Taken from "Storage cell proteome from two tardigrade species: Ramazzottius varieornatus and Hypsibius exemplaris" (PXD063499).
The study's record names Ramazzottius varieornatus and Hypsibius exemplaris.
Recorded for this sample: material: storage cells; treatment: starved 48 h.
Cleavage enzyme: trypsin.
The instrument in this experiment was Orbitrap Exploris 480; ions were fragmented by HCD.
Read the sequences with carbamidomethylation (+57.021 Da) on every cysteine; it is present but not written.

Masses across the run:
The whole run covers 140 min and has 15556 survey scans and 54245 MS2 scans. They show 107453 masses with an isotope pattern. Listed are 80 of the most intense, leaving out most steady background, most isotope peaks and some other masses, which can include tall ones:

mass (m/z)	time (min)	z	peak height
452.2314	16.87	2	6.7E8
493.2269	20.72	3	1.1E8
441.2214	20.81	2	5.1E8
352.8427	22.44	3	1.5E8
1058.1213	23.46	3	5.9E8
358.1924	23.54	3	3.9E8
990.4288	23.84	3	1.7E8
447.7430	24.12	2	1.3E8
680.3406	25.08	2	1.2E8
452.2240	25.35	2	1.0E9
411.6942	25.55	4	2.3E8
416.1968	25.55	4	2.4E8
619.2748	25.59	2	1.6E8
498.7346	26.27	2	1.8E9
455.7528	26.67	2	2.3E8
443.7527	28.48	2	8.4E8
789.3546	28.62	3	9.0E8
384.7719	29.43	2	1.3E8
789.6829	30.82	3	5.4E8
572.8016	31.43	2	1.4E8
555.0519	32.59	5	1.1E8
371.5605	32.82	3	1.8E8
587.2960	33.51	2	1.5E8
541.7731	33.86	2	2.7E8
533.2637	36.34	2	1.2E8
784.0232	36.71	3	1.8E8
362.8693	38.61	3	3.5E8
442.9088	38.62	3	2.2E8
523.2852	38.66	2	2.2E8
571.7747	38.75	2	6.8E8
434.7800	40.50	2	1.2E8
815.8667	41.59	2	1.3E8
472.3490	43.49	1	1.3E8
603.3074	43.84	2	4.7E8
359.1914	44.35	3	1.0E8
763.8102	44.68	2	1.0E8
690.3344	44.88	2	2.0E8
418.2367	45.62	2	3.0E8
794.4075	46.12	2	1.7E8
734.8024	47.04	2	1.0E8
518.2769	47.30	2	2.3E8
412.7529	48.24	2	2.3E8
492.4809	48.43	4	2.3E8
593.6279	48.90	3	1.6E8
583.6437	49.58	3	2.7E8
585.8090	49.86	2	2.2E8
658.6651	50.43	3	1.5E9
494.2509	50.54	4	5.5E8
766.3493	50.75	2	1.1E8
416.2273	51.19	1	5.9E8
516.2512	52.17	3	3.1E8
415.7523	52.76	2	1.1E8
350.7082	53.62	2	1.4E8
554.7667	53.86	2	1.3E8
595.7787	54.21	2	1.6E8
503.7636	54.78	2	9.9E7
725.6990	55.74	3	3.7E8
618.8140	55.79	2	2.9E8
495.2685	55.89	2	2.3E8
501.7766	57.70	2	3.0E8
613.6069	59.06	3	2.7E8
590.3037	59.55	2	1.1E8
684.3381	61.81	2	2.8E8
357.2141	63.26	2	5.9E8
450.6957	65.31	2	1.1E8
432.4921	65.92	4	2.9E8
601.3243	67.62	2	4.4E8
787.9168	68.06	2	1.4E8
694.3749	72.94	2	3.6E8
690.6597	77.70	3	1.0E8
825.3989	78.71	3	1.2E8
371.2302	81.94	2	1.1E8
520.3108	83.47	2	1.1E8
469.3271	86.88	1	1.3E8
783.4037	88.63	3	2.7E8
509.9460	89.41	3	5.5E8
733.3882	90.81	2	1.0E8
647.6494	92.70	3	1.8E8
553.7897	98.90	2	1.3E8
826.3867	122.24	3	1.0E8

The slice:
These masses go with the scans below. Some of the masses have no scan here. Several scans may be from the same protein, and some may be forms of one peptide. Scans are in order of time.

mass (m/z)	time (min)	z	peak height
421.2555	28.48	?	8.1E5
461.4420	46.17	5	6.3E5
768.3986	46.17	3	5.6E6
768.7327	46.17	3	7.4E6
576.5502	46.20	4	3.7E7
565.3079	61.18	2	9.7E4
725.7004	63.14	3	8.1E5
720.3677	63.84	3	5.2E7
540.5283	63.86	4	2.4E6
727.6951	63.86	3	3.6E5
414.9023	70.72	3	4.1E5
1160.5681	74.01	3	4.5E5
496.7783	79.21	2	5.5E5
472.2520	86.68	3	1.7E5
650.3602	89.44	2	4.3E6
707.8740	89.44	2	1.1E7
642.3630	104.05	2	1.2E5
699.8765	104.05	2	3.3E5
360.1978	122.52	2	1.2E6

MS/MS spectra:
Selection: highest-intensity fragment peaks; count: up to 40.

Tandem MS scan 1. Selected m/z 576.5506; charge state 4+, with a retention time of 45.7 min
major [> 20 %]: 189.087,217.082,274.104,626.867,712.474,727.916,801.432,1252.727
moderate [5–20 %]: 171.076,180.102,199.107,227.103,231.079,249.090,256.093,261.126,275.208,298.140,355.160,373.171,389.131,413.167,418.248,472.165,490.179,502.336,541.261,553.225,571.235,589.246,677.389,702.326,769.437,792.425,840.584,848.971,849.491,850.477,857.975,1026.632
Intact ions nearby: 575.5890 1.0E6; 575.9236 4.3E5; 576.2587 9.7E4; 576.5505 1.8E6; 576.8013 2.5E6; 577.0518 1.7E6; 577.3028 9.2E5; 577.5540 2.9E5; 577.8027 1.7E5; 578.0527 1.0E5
Identified fragments:
626.867  y11^2
189.087  a2
217.082  b2
712.474  y6
1252.727  y11
727.916  y13^2
274.104  b3
801.432  y14^2
677.389  y12^2
589.246  b6
418.248  y11^3
571.235  b6-H2O
227.103  internal PE
413.167  internal PEAD
1026.632  y9
249.090  internal M(+15.99)T
792.425  y14-H2O^2
275.208  y2
857.975  y15^2
256.093  b3-H2O
199.107  internal TP
702.326  b7
490.179  b5
541.261  internal PEADK
389.131  b4
298.140  internal PEA
472.165  b5-H2O
261.126  internal LM(+15.99)
848.971  y15-H2O^2
769.437  y14-CH4SO^2
231.079  internal M(+15.99)T-H2O
373.171  internal GDTV
502.336  y4
Potential peptides:
1. SEGDTVLM(+15.99)TTPEADKPIVQKK - 99%

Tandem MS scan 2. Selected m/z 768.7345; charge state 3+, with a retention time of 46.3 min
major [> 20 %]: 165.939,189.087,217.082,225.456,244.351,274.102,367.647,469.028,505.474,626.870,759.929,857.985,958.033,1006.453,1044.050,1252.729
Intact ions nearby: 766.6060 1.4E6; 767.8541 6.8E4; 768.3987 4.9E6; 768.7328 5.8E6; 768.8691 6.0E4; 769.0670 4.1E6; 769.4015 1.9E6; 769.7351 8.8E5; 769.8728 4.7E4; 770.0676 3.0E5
Identified fragments:
1252.729  y11
189.087  a2
857.985  y15^2
626.870  y11^2
217.082  b2
274.102  b3
958.033  y17^2
1044.050  y19^2
Potential peptides:
1. SEGDTVLM(+15.99)TTPEADKPIVQKK at M+1 - 90%

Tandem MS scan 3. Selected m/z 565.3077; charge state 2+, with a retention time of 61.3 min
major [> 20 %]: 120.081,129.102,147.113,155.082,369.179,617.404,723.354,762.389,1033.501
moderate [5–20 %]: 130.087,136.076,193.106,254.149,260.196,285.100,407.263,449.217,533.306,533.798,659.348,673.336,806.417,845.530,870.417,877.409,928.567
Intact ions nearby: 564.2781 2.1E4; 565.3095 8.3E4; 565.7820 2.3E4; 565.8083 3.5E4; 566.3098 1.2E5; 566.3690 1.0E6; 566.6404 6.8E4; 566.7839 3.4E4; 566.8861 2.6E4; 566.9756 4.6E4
Identified fragments:
147.113  y1
617.404  y5
723.354  b6
120.081  immonium F
129.102  y1-H2O
870.417  b7
533.306  parent-CH4SO^2
130.087  y1-NH3
659.348  b6-CH4SO
449.217  b4-CH4SO
285.100  b2
260.196  y2
845.530  y7
806.417  b7-CH4SO
407.263  y3
Potential peptides:
1. HM(+15.99)IDPIFLK - 95%

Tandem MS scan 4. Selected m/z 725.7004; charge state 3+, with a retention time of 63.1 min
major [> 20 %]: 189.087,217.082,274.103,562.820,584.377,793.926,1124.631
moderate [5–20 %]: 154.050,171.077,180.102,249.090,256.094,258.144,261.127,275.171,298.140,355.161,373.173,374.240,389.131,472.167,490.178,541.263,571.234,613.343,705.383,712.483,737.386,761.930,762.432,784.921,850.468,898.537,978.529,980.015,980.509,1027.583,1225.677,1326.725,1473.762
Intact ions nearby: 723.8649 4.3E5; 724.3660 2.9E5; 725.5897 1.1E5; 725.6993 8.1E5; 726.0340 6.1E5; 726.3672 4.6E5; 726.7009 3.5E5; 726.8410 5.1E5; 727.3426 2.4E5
Compared with scan 1, the neutral mass is about 128.09 Da lighter. The peaks in common include that scan's b2, b3, b4 and b5. Moved by the same mass, divided by the ion's charge: scan 1's y4 to 374.240 (y3 here), y6 to 584.377 (y5 here), y9 to 898.537 (y8 here), y11 to 1124.631 (y10 here), y11^2 to 562.820 (y10^2 here).
Identified fragments:
1124.631  y10
189.087  a2
217.082  b2
584.377  y5
562.820  y10^2
793.926  y14^2
274.103  b3
1326.725  y12
980.509  y18^2 iso1
737.386  y13^2
1225.677  y11
762.432  y14-CH4SO^2 iso1
389.131  b4
275.171  y2
249.090  internal M(+15.99)T
898.537  y8
256.094  b3-H2O
761.930  y14-CH4SO^2
571.234  b6-H2O
258.144  y2-NH3
980.015  y18^2
261.127  internal LM(+15.99)
374.240  y3
613.343  y11^2
490.178  b5
472.167  b5-H2O
541.263  internal PEADK
373.173  internal GDTV
298.140  internal PEA
1473.762  y13
784.921  y14-H2O^2
705.383  y13-CH4SO^2
1027.583  y9
Potential peptides:
1. SEGDTVLM(+15.99)TTPEADKPIVQK - 99%

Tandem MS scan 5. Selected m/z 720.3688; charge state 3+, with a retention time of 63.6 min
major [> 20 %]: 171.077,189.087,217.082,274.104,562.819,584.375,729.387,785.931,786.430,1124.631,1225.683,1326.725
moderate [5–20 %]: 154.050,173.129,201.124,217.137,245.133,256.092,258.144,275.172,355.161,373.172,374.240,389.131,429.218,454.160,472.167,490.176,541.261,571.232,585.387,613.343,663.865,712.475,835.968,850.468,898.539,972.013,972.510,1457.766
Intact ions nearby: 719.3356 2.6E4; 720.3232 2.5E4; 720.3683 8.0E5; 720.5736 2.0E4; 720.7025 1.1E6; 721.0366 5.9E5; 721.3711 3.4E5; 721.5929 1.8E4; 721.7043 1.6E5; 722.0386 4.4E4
Compared with scan 4, the neutral mass is about 15.99 Da lighter. Shared peaks include that scan's y3, y5, y8, y10, y10^2, y11, y11^2 and y12. Shifted by that mass, divided by the ion's charge: scan 4's y13 to 1457.766, y13^2 to 729.387, y14^2 to 785.931, y18^2 to 972.013.
Identified fragments:
1124.631  y10
189.087  a2
217.082  b2
562.819  y10^2
786.430  y14^2 iso1
274.104  b3
584.375  y5
785.931  y14^2
1326.725  y12
729.387  y13^2
1225.683  y11
613.343  y11^2
389.131  b4
663.865  y12^2
712.475  y6
972.510  y18^2 iso1
1457.766  y13
217.137  internal LM-CO
258.144  y2-NH3
898.539  y8
256.092  b3-H2O
571.232  b6-H2O
541.261  internal PEADK
490.176  b5
245.133  internal LM
275.172  y2
472.167  b5-H2O
373.172  internal GDTV
173.129  internal TV-CO
201.124  internal TV
374.240  y3
972.013  y18^2
Potential peptides:
1. SEGDTVLMTTPEADKPIVQK - 99%

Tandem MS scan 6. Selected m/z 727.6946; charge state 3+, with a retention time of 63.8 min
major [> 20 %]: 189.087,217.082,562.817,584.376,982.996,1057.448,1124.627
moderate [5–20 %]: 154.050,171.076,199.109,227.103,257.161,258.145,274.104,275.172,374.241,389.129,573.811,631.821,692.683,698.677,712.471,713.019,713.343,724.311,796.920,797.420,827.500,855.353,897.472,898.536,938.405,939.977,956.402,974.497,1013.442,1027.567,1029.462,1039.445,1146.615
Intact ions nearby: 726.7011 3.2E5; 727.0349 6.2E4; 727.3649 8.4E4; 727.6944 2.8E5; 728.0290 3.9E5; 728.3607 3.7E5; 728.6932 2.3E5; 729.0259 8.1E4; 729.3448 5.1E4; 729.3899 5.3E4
Identified fragments: none
Potential peptides: unassigned

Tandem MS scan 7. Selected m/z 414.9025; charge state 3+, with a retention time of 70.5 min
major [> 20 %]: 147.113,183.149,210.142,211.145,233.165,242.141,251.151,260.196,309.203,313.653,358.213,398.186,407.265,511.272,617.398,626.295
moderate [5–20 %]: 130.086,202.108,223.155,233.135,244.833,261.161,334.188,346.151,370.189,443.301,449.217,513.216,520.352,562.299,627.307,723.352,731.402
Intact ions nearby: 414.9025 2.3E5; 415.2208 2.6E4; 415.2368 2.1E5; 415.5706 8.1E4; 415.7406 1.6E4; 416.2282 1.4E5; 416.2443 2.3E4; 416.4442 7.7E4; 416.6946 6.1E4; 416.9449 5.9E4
Compared with scan 3, this peptide measures about 113.08 Da heavier. Recurring here: that scan's y1, y2, y3 and y5. Shifted by that mass: scan 3's b2 to 398.186 (b3 here).
Identified fragments:
407.265  y3
398.186  b3
617.398  y5
147.113  y1
251.151  b2
626.295  b5
358.213  internal PIF
313.653  b5^2
260.196  y2
309.203  y5^2
183.149  internal PI-CO
233.165  internal IF-CO
211.145  internal PI
511.272  b4
520.352  y4
261.161  internal IF
130.086  y1-NH3
334.188  b3-CH4SO
562.299  b5-CH4SO
723.352  b6
223.155  a2
513.216  internal HM(+15.99)ID
370.189  a3
Potential peptides:
1. LHM(+15.99)IDPIFLK - 99%

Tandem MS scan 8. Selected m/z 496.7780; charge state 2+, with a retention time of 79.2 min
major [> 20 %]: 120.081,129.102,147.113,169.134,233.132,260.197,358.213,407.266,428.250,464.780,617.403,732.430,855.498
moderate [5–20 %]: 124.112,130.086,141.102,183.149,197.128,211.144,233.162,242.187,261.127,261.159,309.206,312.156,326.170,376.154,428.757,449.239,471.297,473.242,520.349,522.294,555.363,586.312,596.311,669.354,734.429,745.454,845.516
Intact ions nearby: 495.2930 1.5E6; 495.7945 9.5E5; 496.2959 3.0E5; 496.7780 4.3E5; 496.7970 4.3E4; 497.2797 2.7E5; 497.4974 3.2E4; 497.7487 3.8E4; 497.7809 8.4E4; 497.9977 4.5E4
Relative to scan 3, this peptide measures about 137.06 Da lighter. Shared peaks include that scan's y1, y2, y3, y5 and y7.
Identified fragments:
233.132  a2
617.403  y5
147.113  y1
407.266  y3
732.430  y6
464.780  parent-CH4SO^2
120.081  immonium F
260.197  y2
129.102  y1-H2O
358.213  internal PIF
130.086  y1-NH3
211.144  internal PI
312.156  b3-CH4SO
473.242  internal DPIF
326.170  internal IDP
376.154  b3
261.127  b2
183.149  internal PI-CO
522.294  b5-CH4SO
845.516  y7
471.297  internal PIFL
197.128  b2-CH4SO
309.206  y5^2
261.159  internal IF
520.349  y4
242.187  y2-H2O
Potential peptides:
1. M(+15.99)IDPIFLK - 99%

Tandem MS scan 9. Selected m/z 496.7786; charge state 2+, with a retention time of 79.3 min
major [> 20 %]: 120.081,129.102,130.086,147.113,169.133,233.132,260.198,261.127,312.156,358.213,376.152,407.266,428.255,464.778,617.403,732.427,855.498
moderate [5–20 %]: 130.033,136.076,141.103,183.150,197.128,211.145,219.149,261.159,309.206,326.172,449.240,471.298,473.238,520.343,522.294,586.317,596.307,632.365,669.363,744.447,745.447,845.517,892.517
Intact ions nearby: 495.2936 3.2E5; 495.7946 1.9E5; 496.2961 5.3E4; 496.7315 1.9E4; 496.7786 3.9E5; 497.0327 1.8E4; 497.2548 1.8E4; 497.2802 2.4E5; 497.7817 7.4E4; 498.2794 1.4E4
The same precursor as scan 8 and at about the same time. The peaks in common include that scan's y1, y2, y3, y4, y5, y5^2, y6 and y7.
Identified fragments:
233.132  a2
617.403  y5
732.427  y6
147.113  y1
464.778  parent-CH4SO^2
407.266  y3
129.102  y1-H2O
120.081  immonium F
261.127  b2
130.086  y1-NH3
260.198  y2
358.213  internal PIF
376.152  b3
312.156  b3-CH4SO
211.145  internal PI
326.172  internal IDP
183.150  internal PI-CO
473.238  internal DPIF
522.294  b5-CH4SO
845.517  y7
669.363  b6-CH4SO
309.206  y5^2
197.128  b2-CH4SO
261.159  internal IF
471.298  internal PIFL
520.343  y4
Potential peptides:
1. M(+15.99)IDPIFLK - 99%

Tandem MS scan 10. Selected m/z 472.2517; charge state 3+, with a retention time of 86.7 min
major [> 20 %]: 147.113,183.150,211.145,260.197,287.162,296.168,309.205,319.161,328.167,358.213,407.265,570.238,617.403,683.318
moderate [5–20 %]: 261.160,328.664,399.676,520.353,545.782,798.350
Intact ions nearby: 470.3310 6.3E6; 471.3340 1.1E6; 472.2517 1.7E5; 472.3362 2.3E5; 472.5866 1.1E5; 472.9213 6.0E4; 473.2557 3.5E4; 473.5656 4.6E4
Against scan 7, the neutral mass is about 172.05 Da heavier. Recurring here: that scan's y1, y2, y3, y4, y5 and y5^2. Moved by the same mass, divided by the ion's charge: scan 7's b3 to 570.238 (b5 here), b4 to 683.318 (b6 here), b5 to 798.350 (b7 here), b5^2 to 399.676 (b7^2 here).
Identified fragments:
617.403  y5
407.265  y3
147.113  y1
358.213  internal PIF
183.150  internal PI-CO
309.205  y5^2
570.238  b5
260.197  y2
211.145  internal PI
683.318  b6
520.353  y4
399.676  b7^2
261.160  internal IF
798.350  b7
Potential peptides:
1. DGLHM(+15.99)IDPIFLK - 95%

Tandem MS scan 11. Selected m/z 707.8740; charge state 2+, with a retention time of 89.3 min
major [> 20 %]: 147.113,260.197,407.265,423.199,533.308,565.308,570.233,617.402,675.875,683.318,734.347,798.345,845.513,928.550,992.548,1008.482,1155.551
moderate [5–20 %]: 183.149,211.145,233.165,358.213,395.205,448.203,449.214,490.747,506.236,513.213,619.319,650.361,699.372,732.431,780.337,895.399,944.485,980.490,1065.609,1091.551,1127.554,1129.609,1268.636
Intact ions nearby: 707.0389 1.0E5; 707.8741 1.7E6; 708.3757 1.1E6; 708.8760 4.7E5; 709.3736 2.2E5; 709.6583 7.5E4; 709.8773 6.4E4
The same neutral mass as scan 10, at another charge, but 3 min later. Recurring here: that scan's b5, b6, b7, y1, y2, y3 and y5.
Identified fragments:
617.402  y5
798.345  b7
147.113  y1
675.875  parent-CH4SO^2
260.197  y2
1008.482  b9
407.265  y3
565.308  y9^2
423.199  b4
734.347  b7-CH4SO
533.308  y9-CH4SO^2
928.550  y8-CH4SO
1155.551  b10
992.548  y8
570.233  b5
845.513  y7
683.318  b6
944.485  b9-CH4SO
395.205  a4
1091.551  b10-CH4SO
358.213  internal PIF
448.203  b8^2
895.399  b8
732.431  y6
513.213  internal HM(+15.99)ID
506.236  b5-CH4SO
650.361  y11^2
619.319  b6-CH4SO
183.149  internal PI-CO
1065.609  y9-CH4SO
780.337  b7-H2O
1268.636  b11
211.145  internal PI
980.490  a9
1129.609  y9
1127.554  a10
Potential peptides:
1. DGLHM(+15.99)IDPIFLK - 99%

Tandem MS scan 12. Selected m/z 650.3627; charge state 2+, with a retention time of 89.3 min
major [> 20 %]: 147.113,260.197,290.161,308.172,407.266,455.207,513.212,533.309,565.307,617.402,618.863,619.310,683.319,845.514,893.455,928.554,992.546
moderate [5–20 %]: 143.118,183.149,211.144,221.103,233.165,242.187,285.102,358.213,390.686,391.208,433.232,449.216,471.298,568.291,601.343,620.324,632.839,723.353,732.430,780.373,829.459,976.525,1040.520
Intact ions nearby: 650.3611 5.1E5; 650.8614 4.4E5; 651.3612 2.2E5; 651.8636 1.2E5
Compared with scan 7, this peptide measures about 57.03 Da heavier. The peaks in common include scan 7's y1, y2, y3 and y5. Moved by the same mass: scan 7's b2 to 308.172 (b3 here), b3 to 455.207 (b4 here), b4 to 568.291 (b5 here), b5 to 683.319 (b6 here), b6 to 780.373 (b7 here).
Identified fragments:
617.402  y5
308.172  b3
147.113  y1
260.197  y2
407.266  y3
565.307  y9^2
683.319  b6
533.309  y9-CH4SO^2
290.161  b3-H2O
928.554  y8-CH4SO
893.455  b8
455.207  b4
845.514  y7
513.212  internal HM(+15.99)ID
992.546  y8
358.213  internal PIF
1040.520  b9
976.525  b9-CH4SO
568.291  b5
829.459  b8-CH4SO
143.118  a2
732.430  y6
391.208  b4-CH4SO
285.102  internal HM(+15.99)
183.149  internal PI-CO
211.144  internal PI
780.373  b7
390.686  b7^2
242.187  y2-H2O
471.298  internal PIFL
Potential peptides:
1. GLHM(+15.99)IDPIFLK - 99%

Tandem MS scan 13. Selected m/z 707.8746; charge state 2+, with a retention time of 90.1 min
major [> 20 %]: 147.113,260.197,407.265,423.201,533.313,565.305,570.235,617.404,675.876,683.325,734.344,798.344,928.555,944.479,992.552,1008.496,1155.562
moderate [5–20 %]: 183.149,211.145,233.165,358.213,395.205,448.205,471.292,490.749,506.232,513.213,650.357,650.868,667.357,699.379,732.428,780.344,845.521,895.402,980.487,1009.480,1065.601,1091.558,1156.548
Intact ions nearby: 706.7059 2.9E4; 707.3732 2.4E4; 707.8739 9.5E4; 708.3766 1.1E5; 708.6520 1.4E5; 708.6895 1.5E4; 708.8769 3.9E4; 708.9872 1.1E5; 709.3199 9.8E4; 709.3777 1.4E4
Same precursor as scan 11. Recurring here: scan 11's y2, y3, y5, y6, y7, y8, y9^2 and y11^2.
Identified fragments:
617.404  y5
798.344  b7
675.876  parent-CH4SO^2
147.113  y1
565.305  y9^2
407.265  y3
260.197  y2
1008.496  b9
533.313  y9-CH4SO^2
423.201  b4
992.552  y8
928.555  y8-CH4SO
683.325  b6
1155.562  b10
570.235  b5
732.428  y6
845.521  y7
395.205  a4
358.213  internal PIF
650.357  y11^2
895.402  b8
183.149  internal PI-CO
448.205  b8^2
513.213  internal HM(+15.99)ID
1091.558  b10-CH4SO
780.344  b7-H2O
211.145  internal PI
980.487  a9
Potential peptides:
1. DGLHM(+15.99)IDPIFLK - 99%

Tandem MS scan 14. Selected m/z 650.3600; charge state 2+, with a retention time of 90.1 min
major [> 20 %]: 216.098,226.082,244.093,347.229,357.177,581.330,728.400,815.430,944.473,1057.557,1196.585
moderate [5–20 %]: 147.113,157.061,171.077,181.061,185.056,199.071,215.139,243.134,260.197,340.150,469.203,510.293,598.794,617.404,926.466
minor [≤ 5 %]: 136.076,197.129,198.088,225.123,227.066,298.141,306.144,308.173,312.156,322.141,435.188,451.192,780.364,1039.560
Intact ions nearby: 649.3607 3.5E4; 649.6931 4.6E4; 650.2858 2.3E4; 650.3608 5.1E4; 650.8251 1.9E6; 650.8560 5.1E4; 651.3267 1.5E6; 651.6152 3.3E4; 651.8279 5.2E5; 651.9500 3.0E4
Identified fragments:
357.177  b3
347.229  y3
147.113  y1
260.197  y2
340.150  b3-NH3
225.123  b2-NH3
1039.560  y9-H2O
Potential peptides:
1. QLDQPAIWSLK at M+1 - 75%

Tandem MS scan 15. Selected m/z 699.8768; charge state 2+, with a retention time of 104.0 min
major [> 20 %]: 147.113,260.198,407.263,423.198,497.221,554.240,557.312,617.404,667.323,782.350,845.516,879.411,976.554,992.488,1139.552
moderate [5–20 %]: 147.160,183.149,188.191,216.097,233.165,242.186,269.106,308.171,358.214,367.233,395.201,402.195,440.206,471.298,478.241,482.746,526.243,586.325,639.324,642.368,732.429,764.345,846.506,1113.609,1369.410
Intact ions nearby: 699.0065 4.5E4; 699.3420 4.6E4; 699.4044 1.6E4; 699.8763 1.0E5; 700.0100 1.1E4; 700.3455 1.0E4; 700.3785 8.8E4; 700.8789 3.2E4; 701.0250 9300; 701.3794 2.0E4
Compared with scan 10, this peptide measures about 15.99 Da lighter. Recurring here: that scan's y1, y2, y3 and y5. Moved by the same mass: scan 10's b5 to 554.240, b6 to 667.323, b7 to 782.350.
Identified fragments:
782.350  b7
617.404  y5
423.198  b4
976.554  y8
557.312  y9^2
992.488  b9
147.113  y1
407.263  y3
260.198  y2
1139.552  b10
667.323  b6
554.240  b5
845.516  y7
879.411  b8
497.221  internal HMID
358.214  internal PIF
1113.609  y9
395.201  a4
732.429  y6
642.368  y11^2
764.345  b7-H2O
308.171  internal GLH
440.206  b8^2
526.243  a5
471.298  internal PIFL
269.106  internal HM
242.186  y2-H2O
639.324  a6
Potential peptides:
1. DGLHMIDPIFLK - 99%

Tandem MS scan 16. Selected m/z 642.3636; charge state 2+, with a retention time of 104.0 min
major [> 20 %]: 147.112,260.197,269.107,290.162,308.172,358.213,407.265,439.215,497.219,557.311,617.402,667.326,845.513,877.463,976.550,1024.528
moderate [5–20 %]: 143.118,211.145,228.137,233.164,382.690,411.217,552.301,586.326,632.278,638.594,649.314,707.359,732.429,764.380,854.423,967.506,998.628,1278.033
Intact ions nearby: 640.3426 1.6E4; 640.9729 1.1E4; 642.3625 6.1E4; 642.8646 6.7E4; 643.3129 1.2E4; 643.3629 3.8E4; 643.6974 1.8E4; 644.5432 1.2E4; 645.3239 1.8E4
Relative to scan 12, the neutral mass is about 16.00 Da lighter. Recurring here: that scan's b3, y1, y2, y3, y5, y6 and y7. Shifted by that mass, divided by the ion's charge: that scan's b4 to 439.215, b5 to 552.301, b6 to 667.326, b7 to 764.380, b7^2 to 382.690.
Identified fragments:
308.172  b3
617.402  y5
557.311  y9^2
976.550  y8
667.326  b6
147.112  y1
407.265  y3
845.513  y7
877.463  b8
290.162  b3-H2O
439.215  b4
260.197  y2
269.107  internal HM
497.219  internal HMID
1024.528  b9
358.213  internal PIF
552.301  b5
764.380  b7
732.429  y6
211.145  internal PI
382.690  b7^2
649.314  b6-H2O
411.217  a4
143.118  a2
Potential peptides:
1. GLHMIDPIFLK - 99%

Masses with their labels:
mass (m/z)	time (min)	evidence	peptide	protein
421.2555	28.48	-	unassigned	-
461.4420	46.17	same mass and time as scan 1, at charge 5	SEGDTVLM(+15.99)TTPEADKPIVQKK	Vitellogenin (A0A1D1UL42)
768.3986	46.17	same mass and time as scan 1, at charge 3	SEGDTVLM(+15.99)TTPEADKPIVQKK	Vitellogenin (A0A1D1UL42)
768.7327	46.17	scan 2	SEGDTVLM(+15.99)TTPEADKPIVQKK at M+1	Vitellogenin (A0A1D1UL42)
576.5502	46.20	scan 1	SEGDTVLM(+15.99)TTPEADKPIVQKK	Vitellogenin (A0A1D1UL42)
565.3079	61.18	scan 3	HM(+15.99)IDPIFLK	Vitellogenin (A0A1D1UL42)
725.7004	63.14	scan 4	SEGDTVLM(+15.99)TTPEADKPIVQK	Vitellogenin (A0A1D1UL42)
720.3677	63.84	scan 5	SEGDTVLMTTPEADKPIVQK	Vitellogenin (A0A1D1UL42)
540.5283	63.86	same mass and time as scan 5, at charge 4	SEGDTVLMTTPEADKPIVQK	Vitellogenin (A0A1D1UL42)
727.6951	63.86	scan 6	unassigned	-
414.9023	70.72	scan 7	LHM(+15.99)IDPIFLK	Vitellogenin (A0A1D1UL42)
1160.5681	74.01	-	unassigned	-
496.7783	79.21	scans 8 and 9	M(+15.99)IDPIFLK	Vitellogenin (A0A1D1UL42)
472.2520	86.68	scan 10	DGLHM(+15.99)IDPIFLK	Vitellogenin (A0A1D1UL42)
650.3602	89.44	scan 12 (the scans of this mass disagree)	GLHM(+15.99)IDPIFLK	Vitellogenin (A0A1D1UL42)
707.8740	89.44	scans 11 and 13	DGLHM(+15.99)IDPIFLK	Vitellogenin (A0A1D1UL42)
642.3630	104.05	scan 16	GLHMIDPIFLK	Vitellogenin (A0A1D1UL42)
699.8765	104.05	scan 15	DGLHMIDPIFLK	Vitellogenin (A0A1D1UL42)
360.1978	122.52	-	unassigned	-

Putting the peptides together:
- Scans 1, 2, 3, 4, 5, 7, 8, 9, 10, 11, 12, 13, 15 and 16: 7 peptides of Vitellogenin (RvY_01073-1, A0A1D1UL42). These scans cover residues 378-410 of its 1785 residues.